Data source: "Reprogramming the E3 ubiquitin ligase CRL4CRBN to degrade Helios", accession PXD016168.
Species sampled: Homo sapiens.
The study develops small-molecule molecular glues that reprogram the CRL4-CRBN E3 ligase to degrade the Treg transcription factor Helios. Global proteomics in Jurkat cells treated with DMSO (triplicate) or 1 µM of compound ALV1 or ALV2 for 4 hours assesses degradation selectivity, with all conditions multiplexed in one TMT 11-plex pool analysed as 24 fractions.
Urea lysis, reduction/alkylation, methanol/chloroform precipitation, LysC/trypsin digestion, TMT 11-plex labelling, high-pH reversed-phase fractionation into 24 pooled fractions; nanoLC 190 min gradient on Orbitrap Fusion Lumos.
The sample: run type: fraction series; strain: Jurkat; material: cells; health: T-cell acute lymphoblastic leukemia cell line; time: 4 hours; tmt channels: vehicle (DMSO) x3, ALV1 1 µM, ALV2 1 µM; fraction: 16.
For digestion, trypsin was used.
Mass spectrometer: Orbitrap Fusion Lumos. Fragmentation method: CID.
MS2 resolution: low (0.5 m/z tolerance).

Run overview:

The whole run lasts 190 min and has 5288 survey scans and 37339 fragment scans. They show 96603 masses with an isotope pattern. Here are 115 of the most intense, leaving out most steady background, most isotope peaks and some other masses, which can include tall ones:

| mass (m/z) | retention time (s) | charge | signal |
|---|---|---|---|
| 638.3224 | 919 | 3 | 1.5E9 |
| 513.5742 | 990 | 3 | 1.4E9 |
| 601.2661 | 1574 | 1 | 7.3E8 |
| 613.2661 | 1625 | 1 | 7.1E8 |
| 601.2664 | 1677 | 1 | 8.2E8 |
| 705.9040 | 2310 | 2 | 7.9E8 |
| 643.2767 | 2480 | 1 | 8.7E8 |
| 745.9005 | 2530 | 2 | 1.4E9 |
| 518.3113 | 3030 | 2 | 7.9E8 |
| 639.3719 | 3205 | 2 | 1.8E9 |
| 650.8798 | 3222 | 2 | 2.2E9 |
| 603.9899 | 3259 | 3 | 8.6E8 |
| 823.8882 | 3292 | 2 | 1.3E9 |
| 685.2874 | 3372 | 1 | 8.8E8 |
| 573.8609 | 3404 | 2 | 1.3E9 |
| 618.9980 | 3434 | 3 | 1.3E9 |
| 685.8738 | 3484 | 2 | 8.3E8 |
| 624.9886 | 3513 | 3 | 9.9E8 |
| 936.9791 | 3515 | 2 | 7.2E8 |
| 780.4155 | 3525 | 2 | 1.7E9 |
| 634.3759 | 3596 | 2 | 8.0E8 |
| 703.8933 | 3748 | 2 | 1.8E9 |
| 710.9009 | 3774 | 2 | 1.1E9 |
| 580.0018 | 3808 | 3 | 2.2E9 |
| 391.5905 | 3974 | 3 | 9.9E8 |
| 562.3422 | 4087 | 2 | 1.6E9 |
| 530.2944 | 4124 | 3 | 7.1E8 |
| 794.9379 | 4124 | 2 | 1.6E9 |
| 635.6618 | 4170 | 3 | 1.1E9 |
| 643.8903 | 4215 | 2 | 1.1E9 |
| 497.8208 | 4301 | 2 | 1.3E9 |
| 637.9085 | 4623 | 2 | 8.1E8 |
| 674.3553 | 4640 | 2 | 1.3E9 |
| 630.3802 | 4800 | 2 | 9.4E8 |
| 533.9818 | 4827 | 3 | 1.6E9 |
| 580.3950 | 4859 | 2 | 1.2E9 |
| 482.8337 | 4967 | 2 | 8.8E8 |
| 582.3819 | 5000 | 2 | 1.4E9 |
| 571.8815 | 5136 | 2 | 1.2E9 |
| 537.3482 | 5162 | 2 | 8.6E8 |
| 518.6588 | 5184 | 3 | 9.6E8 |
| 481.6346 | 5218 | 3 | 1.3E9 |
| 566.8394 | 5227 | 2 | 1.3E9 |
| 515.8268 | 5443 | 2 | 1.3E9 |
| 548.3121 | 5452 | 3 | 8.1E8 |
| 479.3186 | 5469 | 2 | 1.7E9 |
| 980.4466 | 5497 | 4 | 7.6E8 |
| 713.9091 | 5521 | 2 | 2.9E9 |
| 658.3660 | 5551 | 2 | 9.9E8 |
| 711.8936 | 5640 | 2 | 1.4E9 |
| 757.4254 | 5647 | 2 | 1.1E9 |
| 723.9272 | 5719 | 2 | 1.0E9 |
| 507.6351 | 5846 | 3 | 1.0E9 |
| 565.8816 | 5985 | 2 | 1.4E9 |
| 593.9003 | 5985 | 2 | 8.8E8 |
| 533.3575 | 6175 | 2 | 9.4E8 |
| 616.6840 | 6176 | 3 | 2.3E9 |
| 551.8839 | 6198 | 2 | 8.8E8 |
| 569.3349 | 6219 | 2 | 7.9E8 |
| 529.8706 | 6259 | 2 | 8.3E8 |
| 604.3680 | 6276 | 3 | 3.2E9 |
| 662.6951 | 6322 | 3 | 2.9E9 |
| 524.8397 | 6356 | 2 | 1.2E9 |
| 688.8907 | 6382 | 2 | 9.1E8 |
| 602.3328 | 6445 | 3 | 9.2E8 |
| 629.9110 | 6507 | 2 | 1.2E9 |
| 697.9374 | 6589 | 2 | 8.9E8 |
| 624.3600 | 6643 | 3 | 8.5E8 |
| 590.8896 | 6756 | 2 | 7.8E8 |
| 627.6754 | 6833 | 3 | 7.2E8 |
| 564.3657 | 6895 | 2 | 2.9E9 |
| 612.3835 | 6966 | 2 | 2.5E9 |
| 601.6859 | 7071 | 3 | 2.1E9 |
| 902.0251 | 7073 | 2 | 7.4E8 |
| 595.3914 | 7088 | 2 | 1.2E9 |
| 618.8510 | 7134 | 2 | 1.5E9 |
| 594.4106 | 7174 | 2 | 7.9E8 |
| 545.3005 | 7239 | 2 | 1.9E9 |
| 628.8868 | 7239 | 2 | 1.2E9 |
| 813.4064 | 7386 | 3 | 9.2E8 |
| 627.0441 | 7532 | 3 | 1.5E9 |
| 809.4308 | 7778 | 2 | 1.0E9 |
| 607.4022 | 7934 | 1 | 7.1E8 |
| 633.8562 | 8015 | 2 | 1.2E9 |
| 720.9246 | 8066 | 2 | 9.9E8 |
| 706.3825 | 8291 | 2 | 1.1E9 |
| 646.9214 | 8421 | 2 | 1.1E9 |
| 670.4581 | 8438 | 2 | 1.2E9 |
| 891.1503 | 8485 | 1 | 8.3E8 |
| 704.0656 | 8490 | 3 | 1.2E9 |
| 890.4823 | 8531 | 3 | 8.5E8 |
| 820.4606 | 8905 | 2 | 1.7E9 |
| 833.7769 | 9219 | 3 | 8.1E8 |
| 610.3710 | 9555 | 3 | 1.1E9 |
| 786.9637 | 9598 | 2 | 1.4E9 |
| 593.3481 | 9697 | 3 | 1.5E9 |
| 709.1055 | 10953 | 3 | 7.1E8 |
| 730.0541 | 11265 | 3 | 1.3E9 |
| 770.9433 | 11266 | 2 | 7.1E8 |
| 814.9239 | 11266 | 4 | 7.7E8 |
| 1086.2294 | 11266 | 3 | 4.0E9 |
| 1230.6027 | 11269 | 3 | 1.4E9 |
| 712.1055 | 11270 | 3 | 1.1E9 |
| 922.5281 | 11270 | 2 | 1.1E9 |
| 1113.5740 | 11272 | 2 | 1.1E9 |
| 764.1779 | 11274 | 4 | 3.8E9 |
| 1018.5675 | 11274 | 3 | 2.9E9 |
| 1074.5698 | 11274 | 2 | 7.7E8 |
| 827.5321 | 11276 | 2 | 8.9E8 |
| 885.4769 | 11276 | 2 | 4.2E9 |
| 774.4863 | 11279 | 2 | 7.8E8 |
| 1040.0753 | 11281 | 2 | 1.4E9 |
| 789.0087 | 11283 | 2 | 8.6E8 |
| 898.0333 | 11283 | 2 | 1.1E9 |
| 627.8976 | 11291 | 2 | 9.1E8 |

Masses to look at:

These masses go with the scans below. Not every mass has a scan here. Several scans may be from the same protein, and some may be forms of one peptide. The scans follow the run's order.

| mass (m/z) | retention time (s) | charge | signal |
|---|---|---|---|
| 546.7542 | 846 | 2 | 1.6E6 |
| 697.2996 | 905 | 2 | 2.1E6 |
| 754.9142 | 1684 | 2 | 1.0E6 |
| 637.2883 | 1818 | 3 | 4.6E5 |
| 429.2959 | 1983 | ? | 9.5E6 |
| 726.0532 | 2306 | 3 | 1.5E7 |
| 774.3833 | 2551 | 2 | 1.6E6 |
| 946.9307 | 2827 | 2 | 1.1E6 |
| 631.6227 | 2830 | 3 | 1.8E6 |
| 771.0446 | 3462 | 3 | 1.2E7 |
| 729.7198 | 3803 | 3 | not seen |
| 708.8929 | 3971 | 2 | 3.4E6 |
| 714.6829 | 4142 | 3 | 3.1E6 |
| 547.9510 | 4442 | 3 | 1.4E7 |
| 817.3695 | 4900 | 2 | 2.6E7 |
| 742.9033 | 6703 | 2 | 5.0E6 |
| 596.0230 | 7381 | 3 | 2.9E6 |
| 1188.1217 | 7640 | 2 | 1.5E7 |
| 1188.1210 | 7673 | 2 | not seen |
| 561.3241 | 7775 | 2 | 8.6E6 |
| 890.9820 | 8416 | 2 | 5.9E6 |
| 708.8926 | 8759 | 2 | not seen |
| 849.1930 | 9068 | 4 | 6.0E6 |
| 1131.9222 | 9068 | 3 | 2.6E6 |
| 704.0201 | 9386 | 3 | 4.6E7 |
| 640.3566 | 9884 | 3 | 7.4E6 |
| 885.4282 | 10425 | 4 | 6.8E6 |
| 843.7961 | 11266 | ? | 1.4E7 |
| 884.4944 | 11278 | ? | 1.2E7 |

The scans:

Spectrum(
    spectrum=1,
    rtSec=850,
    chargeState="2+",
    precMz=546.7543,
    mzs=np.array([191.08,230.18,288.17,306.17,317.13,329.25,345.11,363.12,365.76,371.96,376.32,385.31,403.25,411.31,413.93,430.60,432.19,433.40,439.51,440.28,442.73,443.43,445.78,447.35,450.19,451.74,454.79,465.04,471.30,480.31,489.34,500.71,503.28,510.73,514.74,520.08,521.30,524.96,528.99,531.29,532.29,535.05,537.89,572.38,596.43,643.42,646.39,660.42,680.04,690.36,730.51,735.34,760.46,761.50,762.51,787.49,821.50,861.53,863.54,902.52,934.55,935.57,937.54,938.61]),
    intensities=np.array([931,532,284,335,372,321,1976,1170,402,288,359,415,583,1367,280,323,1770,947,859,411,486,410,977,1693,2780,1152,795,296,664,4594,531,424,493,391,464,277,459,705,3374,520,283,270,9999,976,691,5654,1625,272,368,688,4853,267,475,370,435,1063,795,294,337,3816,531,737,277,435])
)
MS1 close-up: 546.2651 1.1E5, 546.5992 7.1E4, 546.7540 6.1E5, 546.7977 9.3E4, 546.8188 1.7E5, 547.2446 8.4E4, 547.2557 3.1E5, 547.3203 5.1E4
Candidate: (+229.16)-VNEASGDGD
Match probability: 0.99
Peaks accounted for: y2 at 191.08, y3-H2O at 288.17, y3 at 306.17, b1 at 329.25, y4-H2O at 345.11, y4 at 363.12, y5-H2O at 432.19, b2 at 443.43, y5 at 450.19, y6-H2O at 503.28, y6 at 521.30, p-H2O 2+ at 537.89, b3 at 572.38, b4 at 643.42, b5 at 730.51, b6 at 787.49, b7 at 902.52

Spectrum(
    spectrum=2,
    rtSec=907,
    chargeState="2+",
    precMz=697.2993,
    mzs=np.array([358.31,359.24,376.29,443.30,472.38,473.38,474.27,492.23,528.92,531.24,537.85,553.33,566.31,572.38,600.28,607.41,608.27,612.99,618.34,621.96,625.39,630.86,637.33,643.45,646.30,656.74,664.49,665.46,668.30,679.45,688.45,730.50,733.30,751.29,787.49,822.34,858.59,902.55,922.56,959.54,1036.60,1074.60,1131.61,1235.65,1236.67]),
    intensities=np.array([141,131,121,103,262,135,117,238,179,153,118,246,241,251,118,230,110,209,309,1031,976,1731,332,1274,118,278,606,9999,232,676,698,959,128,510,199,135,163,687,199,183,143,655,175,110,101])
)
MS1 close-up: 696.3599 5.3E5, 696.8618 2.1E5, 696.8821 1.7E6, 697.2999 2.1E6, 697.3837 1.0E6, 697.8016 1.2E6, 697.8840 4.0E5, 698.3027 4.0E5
Relative to scan 1, the neutral mass is about 301.09 Da heavier. The peaks in common include that scan's b3, b4, b5, b6 and b7. Shifted by that mass: that scan's y2 to 492.23 (y5 here), y3 to 607.41 (y6 here), y5 to 751.29 (y8 here).
Candidate: (+229.16)-VNEASGDGDGED
Match probability: 0.99
Peaks accounted for: y5 at 492.23, b3 at 572.38, y6 at 607.41, y6 iso1 at 608.27, b4-H2O at 625.39, b4 at 643.45, p-H2O 2+ at 688.45, b5 at 730.50, y8 at 751.29, b6 at 787.49, b7 at 902.55, b8 at 959.54, b9 at 1074.60, b10 at 1131.61

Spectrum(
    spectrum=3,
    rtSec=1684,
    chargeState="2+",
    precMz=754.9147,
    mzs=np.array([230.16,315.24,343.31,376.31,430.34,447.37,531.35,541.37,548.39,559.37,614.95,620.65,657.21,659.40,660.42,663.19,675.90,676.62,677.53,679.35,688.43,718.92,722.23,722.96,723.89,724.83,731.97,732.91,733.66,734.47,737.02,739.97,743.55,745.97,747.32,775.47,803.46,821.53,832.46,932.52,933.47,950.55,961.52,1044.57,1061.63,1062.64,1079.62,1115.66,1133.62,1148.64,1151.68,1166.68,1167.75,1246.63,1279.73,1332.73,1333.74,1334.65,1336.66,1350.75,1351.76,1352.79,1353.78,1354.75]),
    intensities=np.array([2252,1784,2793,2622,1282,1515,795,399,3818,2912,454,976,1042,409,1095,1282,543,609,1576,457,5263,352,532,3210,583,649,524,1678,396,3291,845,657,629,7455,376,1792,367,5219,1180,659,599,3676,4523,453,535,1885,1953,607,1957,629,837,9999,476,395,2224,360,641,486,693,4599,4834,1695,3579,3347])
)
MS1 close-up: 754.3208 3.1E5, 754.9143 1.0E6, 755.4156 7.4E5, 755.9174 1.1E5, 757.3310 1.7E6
Candidate: (+229.16)-ISEESGETAK(+229.16)
Match probability: 0.99
Peaks accounted for: a1 at 315.24, b1 at 343.31, y1 at 376.31, b2 at 430.34, y2 at 447.37, b3-H2O at 541.37, y3 at 548.39, b3 at 559.37, y4-H2O at 659.40, a4 or y4-NH3 at 660.42, y4 at 677.53, b4 at 688.43, y5 at 734.47, p-H2O 2+ at 745.97, b5 at 775.47, y6-H2O at 803.46, y6 at 821.53, b6 at 832.46, y7-H2O at 932.52, y7 at 950.55, b7 at 961.52, b8-H2O at 1044.57, y8-H2O at 1061.63, b8 at 1062.64, y8 at 1079.62, b9-H2O at 1115.66, b9 at 1133.62, y9-H2O at 1148.64, y9 at 1166.68, y9 iso1 at 1167.75

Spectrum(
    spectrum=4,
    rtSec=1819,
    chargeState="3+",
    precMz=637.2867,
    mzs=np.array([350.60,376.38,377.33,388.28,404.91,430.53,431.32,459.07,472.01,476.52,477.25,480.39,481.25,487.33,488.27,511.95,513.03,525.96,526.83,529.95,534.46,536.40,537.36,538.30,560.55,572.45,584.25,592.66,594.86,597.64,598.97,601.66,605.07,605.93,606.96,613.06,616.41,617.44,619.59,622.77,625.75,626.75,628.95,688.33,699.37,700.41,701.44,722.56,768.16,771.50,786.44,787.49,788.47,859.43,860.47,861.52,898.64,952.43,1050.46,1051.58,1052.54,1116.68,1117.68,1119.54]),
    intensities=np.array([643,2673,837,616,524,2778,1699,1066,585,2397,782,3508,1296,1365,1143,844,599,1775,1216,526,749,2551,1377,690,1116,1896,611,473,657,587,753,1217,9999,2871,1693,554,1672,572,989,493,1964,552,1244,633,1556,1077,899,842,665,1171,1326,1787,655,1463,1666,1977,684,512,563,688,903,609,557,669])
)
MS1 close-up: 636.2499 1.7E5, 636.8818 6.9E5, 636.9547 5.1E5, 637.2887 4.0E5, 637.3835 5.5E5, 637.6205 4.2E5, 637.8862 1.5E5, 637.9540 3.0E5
Candidate: (+229.16)-GENM(+15.99)NC(+57.02)VC(+57.02)YC(+57.02)K(+229.16) with an M+1 precursor
Match probability: 0.30
Next best: (+229.16)-GENM(+15.99)N(+0.98)C(+57.02)VC(+57.02)YC(+57.02)K(+229.16) (0.05)
Peaks accounted for under the best match: y1 at 376.38, y1 iso1 at 377.33, a2 at 388.28, y4 2+ at 430.53, b6 2+ at 476.52, b7 2+ at 525.96, y2 at 536.40, y3 at 699.37, y4 at 859.43, b7 at 1050.46

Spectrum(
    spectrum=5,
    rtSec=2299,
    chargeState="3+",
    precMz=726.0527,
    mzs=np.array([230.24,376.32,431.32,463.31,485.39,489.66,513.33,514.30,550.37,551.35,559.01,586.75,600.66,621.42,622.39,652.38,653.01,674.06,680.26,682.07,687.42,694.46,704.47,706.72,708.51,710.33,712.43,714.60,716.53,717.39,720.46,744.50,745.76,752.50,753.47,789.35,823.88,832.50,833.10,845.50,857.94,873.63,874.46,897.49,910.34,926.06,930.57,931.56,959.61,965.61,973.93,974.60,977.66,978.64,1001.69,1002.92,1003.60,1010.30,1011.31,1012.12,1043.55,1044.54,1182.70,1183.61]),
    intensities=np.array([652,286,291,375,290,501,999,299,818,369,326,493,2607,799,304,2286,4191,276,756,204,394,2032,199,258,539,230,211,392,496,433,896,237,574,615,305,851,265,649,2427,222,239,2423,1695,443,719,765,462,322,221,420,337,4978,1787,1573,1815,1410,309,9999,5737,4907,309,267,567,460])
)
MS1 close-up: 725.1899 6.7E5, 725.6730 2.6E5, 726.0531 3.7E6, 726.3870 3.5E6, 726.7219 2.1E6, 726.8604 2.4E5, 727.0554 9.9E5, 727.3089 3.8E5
Candidate: (+229.16)-PGESSGEGLRPQMASSK(+229.16)
Match probability: 0.99
Peaks accounted for: y1 at 376.32, y2 at 463.31, a3 at 485.39, b3 at 513.33, b3 iso1 at 514.30, y3 at 550.37, y3 iso1 at 551.35, b10 2+ at 600.66, y4 at 621.42, y4 iso1 at 622.39, y10 2+ at 652.38, b5 at 687.42, p-H2O 3+ at 720.46, b6 at 744.50, y12 2+ at 745.76, y5 at 752.50, y5 iso1 at 753.47, y13 2+ at 789.35, y14 2+ at 832.50, b7 at 873.63, b7 iso1 at 874.46, b8 at 930.57, b8 iso1 at 931.56, y7-H2O at 959.61, y7 at 977.66, b9 at 1043.55

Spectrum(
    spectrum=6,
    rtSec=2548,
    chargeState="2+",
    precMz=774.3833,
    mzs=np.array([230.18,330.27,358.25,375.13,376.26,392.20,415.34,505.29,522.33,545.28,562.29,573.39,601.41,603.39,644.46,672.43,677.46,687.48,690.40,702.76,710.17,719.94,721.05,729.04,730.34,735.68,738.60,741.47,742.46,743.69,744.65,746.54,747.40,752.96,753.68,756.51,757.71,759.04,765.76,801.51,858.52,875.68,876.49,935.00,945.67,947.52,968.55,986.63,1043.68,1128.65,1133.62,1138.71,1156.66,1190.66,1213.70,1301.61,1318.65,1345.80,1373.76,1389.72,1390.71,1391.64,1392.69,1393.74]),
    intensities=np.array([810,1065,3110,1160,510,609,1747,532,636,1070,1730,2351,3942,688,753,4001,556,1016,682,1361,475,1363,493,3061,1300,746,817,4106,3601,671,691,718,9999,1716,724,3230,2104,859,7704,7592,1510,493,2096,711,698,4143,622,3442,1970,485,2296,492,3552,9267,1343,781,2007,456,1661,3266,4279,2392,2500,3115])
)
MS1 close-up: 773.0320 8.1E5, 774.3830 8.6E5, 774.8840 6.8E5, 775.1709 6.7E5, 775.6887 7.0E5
Candidate: (+229.16)-QGWAEGQGLGC(+57.02)R
Match probability: 0.99
Peaks accounted for: a1 at 330.27, b1 at 358.25, y3-NH3 at 375.13, y3 at 392.20, b2 at 415.34, y4 at 505.29, y5-NH3 at 545.28, y5 at 562.29, a3 at 573.39, b3 at 601.41, a4 at 644.46, b4 at 672.43, y6 at 690.40, y7-NH3 at 730.34, y7 at 747.40, p-H2O 2+ at 765.76, b5 at 801.51, b6 at 858.52, y8 at 876.49, y9 at 947.52, b7-H2O at 968.55, b7 at 986.63, b8 at 1043.68, a9 at 1128.65, y10 at 1133.62, b9-H2O at 1138.71, b9 at 1156.66, y11 at 1190.66, b10 at 1213.70, a11 at 1345.80, b11 at 1373.76

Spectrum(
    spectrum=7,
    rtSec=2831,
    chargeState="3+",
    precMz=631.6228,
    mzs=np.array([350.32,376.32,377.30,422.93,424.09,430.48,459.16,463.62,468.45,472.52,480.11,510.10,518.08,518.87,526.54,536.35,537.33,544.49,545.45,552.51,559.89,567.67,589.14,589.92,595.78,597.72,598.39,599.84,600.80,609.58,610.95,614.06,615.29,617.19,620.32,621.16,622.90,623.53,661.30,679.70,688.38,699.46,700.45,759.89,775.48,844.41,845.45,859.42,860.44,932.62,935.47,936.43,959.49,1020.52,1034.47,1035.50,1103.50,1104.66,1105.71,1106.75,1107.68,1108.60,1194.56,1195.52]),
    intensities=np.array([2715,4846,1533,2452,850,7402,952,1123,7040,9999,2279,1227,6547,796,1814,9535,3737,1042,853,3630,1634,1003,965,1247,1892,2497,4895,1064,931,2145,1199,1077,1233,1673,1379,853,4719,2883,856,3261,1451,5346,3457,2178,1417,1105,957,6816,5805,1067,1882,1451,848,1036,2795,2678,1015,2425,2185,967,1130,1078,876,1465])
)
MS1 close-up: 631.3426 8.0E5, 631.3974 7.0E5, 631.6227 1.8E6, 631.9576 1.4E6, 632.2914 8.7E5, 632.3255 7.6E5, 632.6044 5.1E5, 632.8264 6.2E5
Candidate: (+229.16)-GENMNC(+57.02)VC(+57.02)YC(+57.02)K(+229.16)
Match probability: 0.99
Peaks accounted for: y3 2+ at 350.32, y1 at 376.32, y1 iso1 at 377.30, y4 2+ at 430.48, b6 2+ at 468.45, y5 2+ at 480.11, b7 2+ at 518.08, y2 at 536.35, y2 iso1 at 537.33, y6 2+ at 559.89, b8 2+ at 597.72, b4 at 661.30, b9 2+ at 679.70, y3 at 699.46, b5 at 775.48, y4 at 859.42, b6 at 935.47, b7 at 1034.47, b8 at 1194.56

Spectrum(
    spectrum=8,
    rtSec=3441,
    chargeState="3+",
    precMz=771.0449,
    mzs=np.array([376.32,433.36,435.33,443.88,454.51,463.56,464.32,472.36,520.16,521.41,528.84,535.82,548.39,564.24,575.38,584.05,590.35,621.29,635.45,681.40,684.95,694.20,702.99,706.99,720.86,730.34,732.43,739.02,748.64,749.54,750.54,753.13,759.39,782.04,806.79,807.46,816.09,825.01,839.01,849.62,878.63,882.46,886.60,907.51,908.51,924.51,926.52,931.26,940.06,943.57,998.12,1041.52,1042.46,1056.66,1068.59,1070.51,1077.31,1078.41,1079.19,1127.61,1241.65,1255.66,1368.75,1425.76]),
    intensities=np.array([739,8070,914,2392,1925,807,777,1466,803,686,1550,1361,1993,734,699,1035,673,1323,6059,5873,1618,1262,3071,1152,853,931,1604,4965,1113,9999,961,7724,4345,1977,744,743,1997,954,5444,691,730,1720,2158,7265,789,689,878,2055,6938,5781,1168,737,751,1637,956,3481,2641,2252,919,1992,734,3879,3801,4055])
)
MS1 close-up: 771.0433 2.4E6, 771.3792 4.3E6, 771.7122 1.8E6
Candidate: (+229.16)-SFGC(+57.02)PEYGQLGHNSDGK(+229.16)
Match probability: 0.99
Peaks accounted for: y1 at 376.32, y2 at 433.36, y6 2+ at 443.88, b6 2+ at 454.51, y7 2+ at 472.36, b3 at 521.41, y8 2+ at 528.84, b7 2+ at 535.82, y3 at 548.39, b8 2+ at 564.24, y9-H2O 2+ at 584.05, y10 2+ at 621.29, y4 at 635.45, b4 at 681.40, b10 2+ at 684.95, y11 2+ at 702.99, y5-NH3 at 732.43, y5 at 749.54, y5 iso1 at 750.54, b12 2+ at 782.04, y13 2+ at 816.09, b13 2+ at 839.01, b14 2+ at 882.46, y6 at 886.60, b6 at 907.51, b6 iso1 at 908.51, y15 2+ at 924.51, y7-NH3 at 926.52, b15 2+ at 940.06, y7 at 943.57, y16 2+ at 998.12, y8 at 1056.66, b7 at 1070.51, b8 at 1127.61, y10 at 1241.65, b9 at 1255.66, b10 at 1368.75, b11 at 1425.76

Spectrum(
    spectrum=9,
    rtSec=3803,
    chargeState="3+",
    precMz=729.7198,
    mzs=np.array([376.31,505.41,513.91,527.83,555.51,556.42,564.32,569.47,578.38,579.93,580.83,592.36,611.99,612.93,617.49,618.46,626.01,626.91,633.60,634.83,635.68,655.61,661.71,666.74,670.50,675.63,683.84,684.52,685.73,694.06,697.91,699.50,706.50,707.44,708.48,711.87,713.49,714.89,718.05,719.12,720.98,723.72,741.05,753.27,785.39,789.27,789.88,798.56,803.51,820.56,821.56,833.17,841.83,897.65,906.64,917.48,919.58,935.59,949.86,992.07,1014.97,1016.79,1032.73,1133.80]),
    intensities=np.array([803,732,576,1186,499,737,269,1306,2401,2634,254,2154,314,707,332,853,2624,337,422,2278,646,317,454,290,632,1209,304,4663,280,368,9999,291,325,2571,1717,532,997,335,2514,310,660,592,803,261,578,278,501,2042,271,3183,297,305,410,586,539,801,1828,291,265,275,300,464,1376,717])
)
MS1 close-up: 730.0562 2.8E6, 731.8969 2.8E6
Candidate: (+229.16)-DVAC(+57.02)GANHTLVLDSQ(+0.98)K(+229.16)
Match probability: 0.99
Peaks accounted for: y1 at 376.31, y2 at 505.41, b8 2+ at 527.83, b9-H2O 2+ at 569.47, b9 2+ at 578.38, y3 at 592.36, b10-H2O 2+ at 626.01, b10 2+ at 634.83, b11-H2O 2+ at 675.63, b11 2+ at 684.52, y4 at 707.44, b12 2+ at 741.05, b13 2+ at 798.56, y5 at 820.56, y5 iso1 at 821.56, b15 2+ at 906.64, b7 at 917.48, y6 at 919.58, y7 at 1032.73, y8 at 1133.80

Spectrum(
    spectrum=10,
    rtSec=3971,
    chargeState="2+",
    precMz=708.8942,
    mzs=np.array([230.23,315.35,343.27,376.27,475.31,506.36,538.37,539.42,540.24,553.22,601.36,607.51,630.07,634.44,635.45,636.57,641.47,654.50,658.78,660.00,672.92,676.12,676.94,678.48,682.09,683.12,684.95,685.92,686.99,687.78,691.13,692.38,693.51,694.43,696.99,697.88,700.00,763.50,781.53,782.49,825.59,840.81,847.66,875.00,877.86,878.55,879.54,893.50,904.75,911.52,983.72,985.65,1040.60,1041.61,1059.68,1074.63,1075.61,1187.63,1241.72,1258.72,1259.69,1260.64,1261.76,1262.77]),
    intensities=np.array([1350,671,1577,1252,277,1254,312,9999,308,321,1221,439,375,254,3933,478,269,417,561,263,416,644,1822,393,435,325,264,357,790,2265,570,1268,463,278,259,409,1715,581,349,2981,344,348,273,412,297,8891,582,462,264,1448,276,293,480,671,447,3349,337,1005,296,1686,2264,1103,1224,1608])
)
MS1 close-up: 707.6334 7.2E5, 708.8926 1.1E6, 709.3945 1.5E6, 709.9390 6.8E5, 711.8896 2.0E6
Candidate: (+229.16)-LYEAGDYK(+229.16)
Match probability: 0.98
Peaks accounted for: a1 at 315.35, b1 at 343.27, y1 at 376.27, b2 at 506.36, y2 at 539.42, y2 iso1 at 540.24, a3 at 607.51, b3 at 635.45, b3 iso1 at 636.57, y3 at 654.50, a4 at 678.48, p-H2O 2+ at 700.00, b5 at 763.50, y5 at 782.49, b6 at 878.55, b6 iso1 at 879.54, y6-H2O at 893.50, y6 at 911.52, b7 at 1041.61, y7 at 1074.63, y7 iso1 at 1075.61

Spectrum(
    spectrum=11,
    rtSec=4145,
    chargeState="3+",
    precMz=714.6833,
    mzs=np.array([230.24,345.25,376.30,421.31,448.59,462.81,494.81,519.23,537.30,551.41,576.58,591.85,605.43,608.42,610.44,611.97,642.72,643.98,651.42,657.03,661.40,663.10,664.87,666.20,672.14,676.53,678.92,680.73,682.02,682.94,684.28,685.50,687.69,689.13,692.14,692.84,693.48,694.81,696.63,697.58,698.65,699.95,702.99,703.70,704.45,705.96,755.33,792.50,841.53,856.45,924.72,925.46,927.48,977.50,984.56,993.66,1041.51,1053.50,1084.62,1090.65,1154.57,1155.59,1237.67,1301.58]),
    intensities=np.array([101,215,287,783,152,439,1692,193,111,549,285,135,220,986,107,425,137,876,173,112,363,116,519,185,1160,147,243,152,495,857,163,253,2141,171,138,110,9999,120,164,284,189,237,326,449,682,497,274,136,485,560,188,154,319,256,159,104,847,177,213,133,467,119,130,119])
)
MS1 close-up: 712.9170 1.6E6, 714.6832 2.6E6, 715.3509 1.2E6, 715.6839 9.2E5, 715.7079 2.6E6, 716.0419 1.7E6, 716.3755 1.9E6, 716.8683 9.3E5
Candidate: (+229.16)-VEFVHM(+15.99)LNATM(+15.99)C(+57.02)ATTR
Match probability: 0.99
Peaks accounted for: b5 2+ at 421.31, b6 2+ at 494.81, b7 2+ at 551.41, b3 at 605.43, y5 or b8 2+ at 608.42, b9 2+ at 643.98, b10-H2O 2+ at 685.50, b4 at 704.45, y6 at 755.33, b5 at 841.53, y7 at 856.45, y8 at 927.48, y9 at 1041.51, y10 at 1154.57, y10 iso1 at 1155.59, y11 at 1301.58

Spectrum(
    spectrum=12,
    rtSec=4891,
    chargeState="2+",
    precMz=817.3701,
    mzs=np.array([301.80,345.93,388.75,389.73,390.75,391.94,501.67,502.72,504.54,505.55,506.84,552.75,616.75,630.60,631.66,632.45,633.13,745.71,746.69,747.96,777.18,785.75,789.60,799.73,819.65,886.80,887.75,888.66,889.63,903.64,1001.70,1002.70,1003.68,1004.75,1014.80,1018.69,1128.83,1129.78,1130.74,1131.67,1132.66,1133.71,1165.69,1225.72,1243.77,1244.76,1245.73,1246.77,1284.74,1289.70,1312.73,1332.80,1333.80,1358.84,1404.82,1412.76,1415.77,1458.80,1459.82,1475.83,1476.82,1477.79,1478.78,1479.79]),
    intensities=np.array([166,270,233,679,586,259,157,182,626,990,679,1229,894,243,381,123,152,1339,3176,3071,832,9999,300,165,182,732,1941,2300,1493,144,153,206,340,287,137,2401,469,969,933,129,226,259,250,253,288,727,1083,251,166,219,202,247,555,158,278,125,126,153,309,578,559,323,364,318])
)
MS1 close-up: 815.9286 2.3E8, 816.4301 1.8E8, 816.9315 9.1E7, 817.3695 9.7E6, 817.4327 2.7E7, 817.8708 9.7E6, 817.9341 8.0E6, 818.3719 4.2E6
Candidate: (+229.16)-DC(+57.02)ANVNDFFM(+15.99)R
Match probability: 0.90
Peaks accounted for: b2 at 505.55, y4 at 616.75, b5 at 789.60, b6-NH3 at 886.80, b6 at 903.64, b7 at 1018.69, y9 at 1129.78, b8 at 1165.69, y10 at 1289.70, b9 at 1312.73, b10 at 1459.82

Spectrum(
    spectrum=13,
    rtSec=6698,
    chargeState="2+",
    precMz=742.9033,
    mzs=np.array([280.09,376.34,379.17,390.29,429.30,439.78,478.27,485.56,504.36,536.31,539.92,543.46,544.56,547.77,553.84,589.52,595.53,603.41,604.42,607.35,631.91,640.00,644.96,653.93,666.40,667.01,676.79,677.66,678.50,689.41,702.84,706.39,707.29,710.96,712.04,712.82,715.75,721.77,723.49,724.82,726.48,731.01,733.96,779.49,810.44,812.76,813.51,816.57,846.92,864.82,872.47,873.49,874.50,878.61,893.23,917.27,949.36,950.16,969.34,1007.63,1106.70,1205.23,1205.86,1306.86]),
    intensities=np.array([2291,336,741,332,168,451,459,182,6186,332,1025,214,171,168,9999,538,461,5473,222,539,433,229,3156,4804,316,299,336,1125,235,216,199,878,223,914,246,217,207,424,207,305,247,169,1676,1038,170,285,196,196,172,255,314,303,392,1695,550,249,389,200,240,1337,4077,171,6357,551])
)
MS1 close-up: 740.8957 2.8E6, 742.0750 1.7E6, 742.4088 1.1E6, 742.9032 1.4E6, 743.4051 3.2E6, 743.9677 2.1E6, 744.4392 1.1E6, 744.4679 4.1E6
Candidate: (+229.16)-LHDAIVEVVTC(+57.02)
Match probability: 0.99
Peaks accounted for: y2 at 280.09, y3 at 379.17, y4 at 478.27, b7 2+ at 504.36, b8 2+ at 553.84, b3 at 595.53, b9 2+ at 603.41, y5 at 607.35, b10-H2O 2+ at 644.96, b10 2+ at 653.93, b4 at 666.40, y6 at 706.39, y6 iso1 at 707.29, p-H2O 2+ at 733.96, b5 at 779.49, y8-H2O at 872.47, b6 at 878.61, b7 at 1007.63, b8 at 1106.70, b9 at 1205.86, b10 at 1306.86

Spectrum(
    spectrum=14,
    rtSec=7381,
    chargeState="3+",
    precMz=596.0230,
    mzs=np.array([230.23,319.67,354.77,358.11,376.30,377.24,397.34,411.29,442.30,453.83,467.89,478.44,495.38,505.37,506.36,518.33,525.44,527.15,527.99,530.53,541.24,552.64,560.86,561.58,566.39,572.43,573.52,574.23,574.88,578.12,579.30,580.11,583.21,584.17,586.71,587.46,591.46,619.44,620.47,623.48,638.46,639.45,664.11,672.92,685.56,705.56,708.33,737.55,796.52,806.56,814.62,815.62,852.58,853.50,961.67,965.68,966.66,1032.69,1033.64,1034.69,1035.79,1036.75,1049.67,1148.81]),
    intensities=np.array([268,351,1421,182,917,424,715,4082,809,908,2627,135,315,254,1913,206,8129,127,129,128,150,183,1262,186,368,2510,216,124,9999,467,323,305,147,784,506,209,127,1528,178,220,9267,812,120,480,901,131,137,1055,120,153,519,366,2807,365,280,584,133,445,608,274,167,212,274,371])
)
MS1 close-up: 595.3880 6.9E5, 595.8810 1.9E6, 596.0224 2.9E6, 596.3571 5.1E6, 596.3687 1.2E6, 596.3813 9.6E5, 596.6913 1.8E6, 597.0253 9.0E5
Candidate: (+229.16)-GHAVNLLDVPVPVAR
Match probability: 0.99
Peaks accounted for: b5 2+ at 354.77, b6 2+ at 411.29, y4 at 442.30, b7 2+ at 467.89, b3 at 495.38, b8 2+ at 525.44, b9 2+ at 574.88, b10 2+ at 623.48, y6 at 638.46, y6 iso1 at 639.45, y7 at 737.55, y8 at 852.58, y8 iso1 at 853.50, y9 at 965.68, y9 iso1 at 966.66, b8 at 1049.67, b9 at 1148.81

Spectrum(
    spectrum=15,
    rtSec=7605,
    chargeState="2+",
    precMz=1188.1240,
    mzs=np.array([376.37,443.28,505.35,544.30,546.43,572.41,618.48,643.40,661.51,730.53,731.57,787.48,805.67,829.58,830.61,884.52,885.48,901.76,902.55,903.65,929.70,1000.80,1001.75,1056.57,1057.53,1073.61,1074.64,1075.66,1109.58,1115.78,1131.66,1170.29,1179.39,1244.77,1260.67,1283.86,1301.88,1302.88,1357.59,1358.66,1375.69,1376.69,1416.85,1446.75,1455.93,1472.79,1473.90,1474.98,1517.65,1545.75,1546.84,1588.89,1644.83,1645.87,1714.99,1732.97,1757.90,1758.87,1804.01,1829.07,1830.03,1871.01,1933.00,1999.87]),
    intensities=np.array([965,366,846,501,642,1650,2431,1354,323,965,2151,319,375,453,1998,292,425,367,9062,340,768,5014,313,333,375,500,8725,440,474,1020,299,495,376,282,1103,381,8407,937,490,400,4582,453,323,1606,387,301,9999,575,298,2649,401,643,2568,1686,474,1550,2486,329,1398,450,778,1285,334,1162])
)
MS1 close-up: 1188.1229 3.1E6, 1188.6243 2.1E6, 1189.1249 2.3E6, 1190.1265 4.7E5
Relative to scan 2, this peptide measures about 981.65 Da heavier. Recurring here: scan 2's b3, b4, b5, b6, b7, b9 and b10. Shifted by that mass: scan 2's y5 to 1473.90 (y12 here), y6 to 1588.89 (y13 here), y8 to 1732.97 (y15 here).
Candidate: (+229.16)-VNEASGDGDGEDAVVILEK(+229.16)
Match probability: 0.99
Peaks accounted for: y1 at 376.37, b2 at 443.28, y2 at 505.35, a3 at 544.30, b3 at 572.41, y3 at 618.48, b4 at 643.40, b5 at 730.53, y4 at 731.57, b6 at 787.48, y5 at 830.61, b7-H2O at 884.52, b7-NH3 at 885.48, b7 at 902.55, b7 iso1 at 903.65, y6 at 929.70, y7 at 1000.80, y7 iso1 at 1001.75, b9-H2O at 1056.57, b9-NH3 at 1057.53, b9 at 1074.64, b9 iso1 at 1075.66, y8 at 1115.78, b10 at 1131.66, p-H2O 2+ at 1179.39, y9 at 1244.77, b11 at 1260.67, y10-H2O at 1283.86, y10 at 1301.88, y10 iso1 at 1302.88, b12-H2O at 1357.59, b12 at 1375.69, b12 iso1 at 1376.69, y11 at 1416.85, b13 at 1446.75, y12-H2O at 1455.93, y12 at 1473.90, y12 iso1 at 1474.98, b14 at 1545.75, b14 iso1 at 1546.84, y13 at 1588.89, b15 at 1644.83, y15-H2O at 1714.99, y15 at 1732.97, b16 at 1757.90, b16 iso1 at 1758.87, y16 at 1804.01, b17 at 1871.01, y17 at 1933.00, b18 at 1999.87

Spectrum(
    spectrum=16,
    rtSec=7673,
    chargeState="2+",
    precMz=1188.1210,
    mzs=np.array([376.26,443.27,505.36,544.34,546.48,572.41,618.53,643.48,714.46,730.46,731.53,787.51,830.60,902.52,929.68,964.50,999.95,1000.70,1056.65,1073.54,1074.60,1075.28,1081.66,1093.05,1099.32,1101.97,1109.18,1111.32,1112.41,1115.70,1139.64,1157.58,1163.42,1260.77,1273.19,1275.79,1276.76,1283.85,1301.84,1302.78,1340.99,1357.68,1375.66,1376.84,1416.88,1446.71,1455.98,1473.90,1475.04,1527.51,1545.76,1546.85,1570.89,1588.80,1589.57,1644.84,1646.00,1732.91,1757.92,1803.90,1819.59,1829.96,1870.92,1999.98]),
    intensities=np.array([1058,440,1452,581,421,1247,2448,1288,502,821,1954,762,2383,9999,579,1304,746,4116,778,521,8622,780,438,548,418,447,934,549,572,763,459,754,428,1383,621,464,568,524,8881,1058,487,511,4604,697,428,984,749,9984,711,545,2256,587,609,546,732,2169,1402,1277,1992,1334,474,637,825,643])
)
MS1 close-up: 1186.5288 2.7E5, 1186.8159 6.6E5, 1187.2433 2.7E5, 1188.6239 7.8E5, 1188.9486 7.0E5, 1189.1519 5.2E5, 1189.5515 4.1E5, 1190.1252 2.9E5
Same precursor as scan 15. The peaks in common include scan 15's y7, y8, y10, y11, y12, y13, y15 and y16.
Candidate: (+229.16)-VNEASGDGDGEDAVVILEK(+229.16)
Match probability: 0.99
Peaks accounted for: y1 at 376.26, b2 at 443.27, y2 at 505.36, a3 at 544.34, b3 at 572.41, y3 at 618.53, b4 at 643.48, y4-NH3 at 714.46, b5 at 730.46, y4 at 731.53, b6 at 787.51, y5 at 830.60, b7 at 902.52, y6 at 929.68, y7 at 1000.70, b9-H2O at 1056.65, b9 at 1074.60, y8 at 1115.70, b11 at 1260.77, y10-H2O at 1283.85, y10 at 1301.84, y10 iso1 at 1302.78, b12-H2O at 1357.68, b12 at 1375.66, b12 iso1 at 1376.84, y11 at 1416.88, b13 at 1446.71, y12-H2O at 1455.98, y12 at 1473.90, y12 iso1 at 1475.04, b14 at 1545.76, b14 iso1 at 1546.85, y13-H2O at 1570.89, y13 at 1588.80, b15 at 1644.84, y15 at 1732.91, b16 at 1757.92, y16 at 1803.90, b17 at 1870.92, b18 at 1999.98

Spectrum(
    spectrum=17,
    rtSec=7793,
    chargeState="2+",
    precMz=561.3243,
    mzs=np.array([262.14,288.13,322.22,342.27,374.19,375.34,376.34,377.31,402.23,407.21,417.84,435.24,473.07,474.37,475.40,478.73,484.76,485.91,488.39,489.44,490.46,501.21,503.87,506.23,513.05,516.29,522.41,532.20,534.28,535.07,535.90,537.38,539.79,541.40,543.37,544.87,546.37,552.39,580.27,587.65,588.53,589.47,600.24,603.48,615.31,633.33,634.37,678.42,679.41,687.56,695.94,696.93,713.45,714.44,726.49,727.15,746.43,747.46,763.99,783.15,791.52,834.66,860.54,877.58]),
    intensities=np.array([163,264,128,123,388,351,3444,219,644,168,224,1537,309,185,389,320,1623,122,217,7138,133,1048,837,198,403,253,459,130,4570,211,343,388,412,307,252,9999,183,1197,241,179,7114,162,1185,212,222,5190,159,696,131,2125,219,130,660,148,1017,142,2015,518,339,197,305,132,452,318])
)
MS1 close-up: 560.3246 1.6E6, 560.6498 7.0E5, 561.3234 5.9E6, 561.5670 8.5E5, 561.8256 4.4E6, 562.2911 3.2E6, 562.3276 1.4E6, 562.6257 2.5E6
Candidate: DGDFVVLK(+229.16)
Match probability: 0.99
Peaks accounted for: b3 at 288.13, y1 at 376.34, y1 iso1 at 377.31, y5 2+ at 417.84, b4 at 435.24, y6 2+ at 475.40, y2 at 489.44, y2 iso1 at 490.46, y7 2+ at 503.87, b5-H2O at 516.29, b5 at 534.28, p-H2O 2+ at 552.39, y3 at 588.53, y3 iso1 at 589.47, b6-H2O at 615.31, b6 at 633.33, b6 iso1 at 634.37, y4 at 687.56, b7 at 746.43, b7 iso1 at 747.46

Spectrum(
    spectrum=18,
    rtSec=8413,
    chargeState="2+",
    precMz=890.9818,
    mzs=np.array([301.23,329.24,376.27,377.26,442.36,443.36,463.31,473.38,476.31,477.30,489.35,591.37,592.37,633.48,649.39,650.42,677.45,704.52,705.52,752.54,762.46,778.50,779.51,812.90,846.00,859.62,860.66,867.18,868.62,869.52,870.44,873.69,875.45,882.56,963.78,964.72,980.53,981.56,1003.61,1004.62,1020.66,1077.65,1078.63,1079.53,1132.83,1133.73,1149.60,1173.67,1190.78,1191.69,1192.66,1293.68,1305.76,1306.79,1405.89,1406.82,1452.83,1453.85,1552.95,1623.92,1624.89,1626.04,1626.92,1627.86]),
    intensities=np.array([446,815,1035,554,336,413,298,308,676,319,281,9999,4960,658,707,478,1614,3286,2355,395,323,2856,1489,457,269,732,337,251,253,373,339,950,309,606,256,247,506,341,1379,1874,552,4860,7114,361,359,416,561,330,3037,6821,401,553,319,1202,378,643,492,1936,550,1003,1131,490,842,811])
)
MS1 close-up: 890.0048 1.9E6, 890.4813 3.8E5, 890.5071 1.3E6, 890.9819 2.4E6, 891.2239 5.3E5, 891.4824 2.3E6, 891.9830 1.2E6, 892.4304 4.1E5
Candidate: (+229.16)-VFDIPSDEC(+57.02)IK(+229.16)
Match probability: 0.99
Peaks accounted for: a1 at 301.23, b1 at 329.24, y1 at 376.27, b2 at 476.31, y2 at 489.35, b3 at 591.37, b3 iso1 at 592.37, y3 at 649.39, b4 at 704.52, y4 at 778.50, y4 iso1 at 779.51, y5-H2O at 875.45, y6 at 980.53, y6 iso1 at 981.56, b7 at 1003.61, y7 at 1077.65, y8-NH3 at 1173.67, y8 at 1190.78, y9 at 1305.76, y10 at 1452.83

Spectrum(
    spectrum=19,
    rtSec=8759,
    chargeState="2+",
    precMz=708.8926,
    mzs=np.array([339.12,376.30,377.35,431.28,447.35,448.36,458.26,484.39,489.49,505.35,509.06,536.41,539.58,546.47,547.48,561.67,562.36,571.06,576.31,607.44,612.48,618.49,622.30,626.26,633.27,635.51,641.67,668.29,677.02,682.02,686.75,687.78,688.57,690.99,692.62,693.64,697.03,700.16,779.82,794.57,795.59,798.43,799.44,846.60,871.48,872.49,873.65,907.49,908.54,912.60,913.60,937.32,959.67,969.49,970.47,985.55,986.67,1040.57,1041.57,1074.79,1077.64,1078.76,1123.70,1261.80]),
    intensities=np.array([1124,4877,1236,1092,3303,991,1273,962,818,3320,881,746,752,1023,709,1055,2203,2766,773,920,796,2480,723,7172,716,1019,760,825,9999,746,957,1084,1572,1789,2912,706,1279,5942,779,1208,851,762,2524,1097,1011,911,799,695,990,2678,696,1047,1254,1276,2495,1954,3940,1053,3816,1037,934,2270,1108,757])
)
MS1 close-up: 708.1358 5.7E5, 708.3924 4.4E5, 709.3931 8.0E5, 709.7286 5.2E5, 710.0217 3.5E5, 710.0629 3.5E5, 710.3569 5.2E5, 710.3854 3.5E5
Candidate: (+229.16)-M(+15.99)AIMYWK(+229.16)
Match probability: 0.99
Peaks accounted for: y1 at 376.30, y2 at 562.36, p-H2O 2+ at 700.16, y5 at 969.49, y6 at 1040.57, b6 at 1041.57

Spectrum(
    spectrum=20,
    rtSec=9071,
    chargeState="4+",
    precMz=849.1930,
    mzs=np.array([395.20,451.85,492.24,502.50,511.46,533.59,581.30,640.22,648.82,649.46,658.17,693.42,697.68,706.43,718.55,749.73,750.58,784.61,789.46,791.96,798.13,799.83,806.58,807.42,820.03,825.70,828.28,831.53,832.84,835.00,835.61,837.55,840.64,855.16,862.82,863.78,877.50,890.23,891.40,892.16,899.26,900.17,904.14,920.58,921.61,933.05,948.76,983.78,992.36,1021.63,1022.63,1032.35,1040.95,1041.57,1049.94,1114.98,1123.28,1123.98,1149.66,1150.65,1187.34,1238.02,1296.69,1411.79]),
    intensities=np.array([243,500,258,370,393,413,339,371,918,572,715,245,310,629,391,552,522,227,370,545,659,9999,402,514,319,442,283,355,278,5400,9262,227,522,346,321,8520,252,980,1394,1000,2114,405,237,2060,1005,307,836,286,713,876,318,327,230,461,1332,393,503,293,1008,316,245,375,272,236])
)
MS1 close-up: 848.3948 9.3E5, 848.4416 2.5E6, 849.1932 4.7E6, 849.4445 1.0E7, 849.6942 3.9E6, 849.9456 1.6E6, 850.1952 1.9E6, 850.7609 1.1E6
Candidate: (+229.16)-SSSSQTLTQFDSNIAPADPDTAIVHPVPIR
Match probability: 0.99
Peaks accounted for: b5 at 706.43, y6 at 718.55, b6-H2O at 789.46, y15 2+ at 799.83, b6 at 807.42, y16 2+ at 835.00, b15-H2O 2+ at 890.23, y17 2+ or y25-NH3 3+ at 891.40, b15 2+ at 899.26, b7 at 920.58, b7 iso1 at 921.61, y18 2+ at 948.76, b8 at 1021.63, b8 iso1 at 1022.63, y20 2+ at 1049.94, y21 2+ at 1123.28, b9 at 1149.66, b9 iso1 at 1150.65, y22 2+ at 1187.34, b10 at 1296.69

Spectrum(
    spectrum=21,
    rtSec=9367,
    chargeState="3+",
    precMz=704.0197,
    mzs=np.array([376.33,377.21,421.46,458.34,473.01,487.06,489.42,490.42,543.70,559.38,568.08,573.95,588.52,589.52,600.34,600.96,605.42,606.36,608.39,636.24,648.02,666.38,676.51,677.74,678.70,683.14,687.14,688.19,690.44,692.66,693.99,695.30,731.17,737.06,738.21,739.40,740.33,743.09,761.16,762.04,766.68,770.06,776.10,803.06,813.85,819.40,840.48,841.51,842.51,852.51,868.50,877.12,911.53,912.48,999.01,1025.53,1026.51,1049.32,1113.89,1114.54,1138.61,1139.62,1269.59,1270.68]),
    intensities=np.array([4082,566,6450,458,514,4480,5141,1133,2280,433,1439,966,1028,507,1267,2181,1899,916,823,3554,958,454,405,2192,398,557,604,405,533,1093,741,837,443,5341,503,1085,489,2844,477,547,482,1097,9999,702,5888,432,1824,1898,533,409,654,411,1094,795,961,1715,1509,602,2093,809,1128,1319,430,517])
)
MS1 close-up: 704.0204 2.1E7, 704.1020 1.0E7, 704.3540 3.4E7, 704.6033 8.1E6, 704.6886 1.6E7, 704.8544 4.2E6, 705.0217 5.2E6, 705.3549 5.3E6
Compared with scan 11, this peptide measures about 31.99 Da lighter. Recurring here: that scan's b3, b5 and b5 2+. Moved by the same mass: scan 11's y11 to 1269.59.
Candidate: (+229.16)-VEFVHMLNATMC(+57.02)ATTR
Match probability: 0.99
Peaks accounted for: b5 2+ at 421.46, b2 at 458.34, b6 2+ at 487.06, b7 2+ at 543.70, b8 2+ at 600.34, b3 at 605.42, b3 iso1 at 606.36, y5 at 608.39, b9 2+ at 636.24, a4 at 676.51, y6 at 739.40, y6 iso1 at 740.33, b11-H2O 2+ at 743.09, y7 at 840.48, b5 at 841.51, b5 iso1 at 842.51, y8 at 911.53, y8 iso1 at 912.48, y9 at 1025.53, y10 at 1138.61, y11 at 1269.59, b9 at 1270.68

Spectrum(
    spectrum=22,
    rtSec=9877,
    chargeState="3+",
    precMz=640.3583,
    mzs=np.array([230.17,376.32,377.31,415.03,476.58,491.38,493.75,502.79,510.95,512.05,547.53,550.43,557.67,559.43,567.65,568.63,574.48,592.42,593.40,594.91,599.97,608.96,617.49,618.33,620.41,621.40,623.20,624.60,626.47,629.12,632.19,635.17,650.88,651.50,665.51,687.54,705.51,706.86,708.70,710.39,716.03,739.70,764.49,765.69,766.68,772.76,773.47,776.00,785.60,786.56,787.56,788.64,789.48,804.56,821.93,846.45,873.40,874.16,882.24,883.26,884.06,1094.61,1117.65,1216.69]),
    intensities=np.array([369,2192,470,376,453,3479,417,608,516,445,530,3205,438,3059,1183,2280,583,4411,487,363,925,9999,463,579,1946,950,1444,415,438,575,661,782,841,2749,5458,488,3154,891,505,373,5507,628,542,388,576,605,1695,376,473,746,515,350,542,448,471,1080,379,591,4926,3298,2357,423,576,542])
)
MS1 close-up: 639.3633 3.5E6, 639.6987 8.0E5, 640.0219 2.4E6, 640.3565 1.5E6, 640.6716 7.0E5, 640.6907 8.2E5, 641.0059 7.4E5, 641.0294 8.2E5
Candidate: not identified

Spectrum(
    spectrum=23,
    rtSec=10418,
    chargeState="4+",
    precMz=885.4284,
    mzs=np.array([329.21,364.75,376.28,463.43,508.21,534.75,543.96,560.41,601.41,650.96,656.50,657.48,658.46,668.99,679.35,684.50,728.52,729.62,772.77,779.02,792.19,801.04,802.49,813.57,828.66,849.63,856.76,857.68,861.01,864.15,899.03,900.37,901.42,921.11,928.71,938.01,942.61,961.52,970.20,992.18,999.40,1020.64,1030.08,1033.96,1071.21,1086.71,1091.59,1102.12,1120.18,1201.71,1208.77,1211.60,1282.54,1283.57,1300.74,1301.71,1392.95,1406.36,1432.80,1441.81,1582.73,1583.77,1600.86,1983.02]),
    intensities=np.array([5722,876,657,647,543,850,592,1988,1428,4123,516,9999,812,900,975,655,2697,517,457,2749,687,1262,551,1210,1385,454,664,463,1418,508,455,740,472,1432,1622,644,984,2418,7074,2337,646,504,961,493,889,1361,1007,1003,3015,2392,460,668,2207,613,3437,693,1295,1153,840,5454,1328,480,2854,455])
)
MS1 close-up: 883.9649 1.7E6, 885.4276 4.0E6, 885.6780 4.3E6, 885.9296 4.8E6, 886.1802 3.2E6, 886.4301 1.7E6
Candidate: (+229.16)-LIDLEDSADVGDQPGEVGYSGS(+79.97)PAEAPPSK(+229.16)
Match probability: 0.75
Next best: (+229.16)-LIDLEDSADVGDQPGEVGYS(+79.97)GSPAEAPPSK(+229.16) (0.20)
Peaks accounted for under the best match: y4 2+ at 329.21, y5 2+ at 364.75, y1 at 376.28, y2 at 463.43, b8 2+ at 543.96, y3 at 560.41, b9 2+ at 601.41, b10 2+ at 650.96, a4 at 656.50, y4 at 657.48, y4 iso1 at 658.46, y11 2+ at 668.99, b11 2+ at 679.35, b4 at 684.50, y5 at 728.52, y5 iso1 at 729.62, y13 2+ at 779.02, b13 2+ at 801.04, b5 at 813.57, y14 2+ at 828.66, b14 2+ at 849.63, p-H3PO4 4+ at 861.01, y17-H3PO4 2+ at 921.11, y7 or b6 at 928.71, b16 2+ at 942.61, y17 2+ at 970.20, b17 2+ at 992.18, b18 2+ at 1020.64, y18 2+ at 1033.96, y20-H3PO4 2+ at 1071.21, b8 at 1086.71, y19 2+ at 1091.59, b19 2+ at 1102.12, y20 2+ at 1120.18, b9 at 1201.71, b22-H3PO4 2+ at 1208.77, b10 at 1300.74, b10 iso1 at 1301.71, b26-H3PO4 2+ at 1392.95, b25 2+ at 1406.36, b26-H2O 2+ at 1432.80, b26 2+ at 1441.81, b13 at 1600.86, b17 at 1983.02

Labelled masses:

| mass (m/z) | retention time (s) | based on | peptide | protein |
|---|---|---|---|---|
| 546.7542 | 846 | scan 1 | (+229.16)-VNEASGDGD | DCPS |
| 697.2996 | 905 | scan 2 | (+229.16)-VNEASGDGDGED | DCPS |
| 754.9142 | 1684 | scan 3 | (+229.16)-ISEESGETAK(+229.16) | CABIN1 |
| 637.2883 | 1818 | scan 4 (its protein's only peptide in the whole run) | (+229.16)-GENM(+15.99)NC(+57.02)VC(+57.02)YC(+57.02)K(+229.16) with an M+1 precursor (only a guess) | IFT140, if the peptide is right (rests on one peptide) |
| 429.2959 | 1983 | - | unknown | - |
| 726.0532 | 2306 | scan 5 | (+229.16)-PGESSGEGLRPQMASSK(+229.16) | MED1 |
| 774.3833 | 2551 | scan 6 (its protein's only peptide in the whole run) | (+229.16)-QGWAEGQGLGC(+57.02)R | GPATCH3 (rests on one peptide) |
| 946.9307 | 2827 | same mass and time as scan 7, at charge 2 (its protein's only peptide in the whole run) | (+229.16)-GENMNC(+57.02)VC(+57.02)YC(+57.02)K(+229.16) | IFT140 (rests on one peptide) |
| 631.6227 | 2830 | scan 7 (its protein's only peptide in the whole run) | (+229.16)-GENMNC(+57.02)VC(+57.02)YC(+57.02)K(+229.16) | IFT140 (rests on one peptide) |
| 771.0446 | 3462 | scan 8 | (+229.16)-SFGC(+57.02)PEYGQLGHNSDGK(+229.16) | RCC2 |
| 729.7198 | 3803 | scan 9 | (+229.16)-DVAC(+57.02)GANHTLVLDSQ(+0.98)K(+229.16) | RCC2 |
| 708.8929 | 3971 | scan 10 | (+229.16)-LYEAGDYK(+229.16) | CABIN1 |
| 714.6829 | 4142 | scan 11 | (+229.16)-VEFVHM(+15.99)LNATM(+15.99)C(+57.02)ATTR | SARS1 |
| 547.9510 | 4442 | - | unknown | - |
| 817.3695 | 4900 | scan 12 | (+229.16)-DC(+57.02)ANVNDFFM(+15.99)R | RIOK1 |
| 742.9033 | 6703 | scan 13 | (+229.16)-LHDAIVEVVTC(+57.02) | DNM1L |
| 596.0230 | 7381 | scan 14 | (+229.16)-GHAVNLLDVPVPVAR | DNM1L |
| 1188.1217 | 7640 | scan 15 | (+229.16)-VNEASGDGDGEDAVVILEK(+229.16) | DCPS |
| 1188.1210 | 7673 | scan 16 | (+229.16)-VNEASGDGDGEDAVVILEK(+229.16) | DCPS |
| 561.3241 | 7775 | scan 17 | DGDFVVLK(+229.16) | TRMT6 |
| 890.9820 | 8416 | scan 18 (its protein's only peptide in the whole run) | (+229.16)-VFDIPSDEC(+57.02)IK(+229.16) | GUF1 (rests on one peptide) |
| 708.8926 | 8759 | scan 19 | (+229.16)-M(+15.99)AIMYWK(+229.16) | MED1 |
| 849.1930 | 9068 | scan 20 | (+229.16)-SSSSQTLTQFDSNIAPADPDTAIVHPVPIR | REPS1 |
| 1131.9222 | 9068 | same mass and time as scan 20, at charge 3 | (+229.16)-SSSSQTLTQFDSNIAPADPDTAIVHPVPIR | REPS1 |
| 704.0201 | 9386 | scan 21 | (+229.16)-VEFVHMLNATMC(+57.02)ATTR | SARS1 |
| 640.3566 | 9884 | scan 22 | unknown | - |
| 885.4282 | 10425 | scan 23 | (+229.16)-LIDLEDSADVGDQPGEVGYSGS(+79.97)PAEAPPSK(+229.16) (site uncertain) | REPS1 |
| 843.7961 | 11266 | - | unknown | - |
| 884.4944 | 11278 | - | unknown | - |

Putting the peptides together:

- Scans 1, 2, 15 and 16: 3 peptides of m7GpppX diphosphatase (DCPS, Q96C86). These scans cover residues 68-86 of its 337 residues.
- Scans 3 and 10: 2 peptides of Calcineurin-binding protein cabin-1 (CABIN1, Q9Y6J0). These scans cover residues 382-391 and 699-706 of its 2220 residues.
- Scans 5 and 19: 2 peptides of Mediator of RNA polymerase II transcription subunit 1 (MED1, Q15648). These scans cover residues 187-193 and 1413-1429 of its 1581 residues.
- Scans 8 and 9: 2 peptides of Protein RCC2 (RCC2, Q9P258). These scans cover residues 277-293 and 334-349 of its 522 residues.
- Scans 13 and 14: 2 peptides of Dynamin-1-like protein (DNM1L, O00429). These scans cover residues 460-470 and 620-634 of its 736 residues.
- Scans 20 and 23: 2 peptides of RalBP1-associated Eps domain-containing protein 1 (REPS1, Q96D71). These scans cover residues 371-400 and 428-457 of its 796 residues.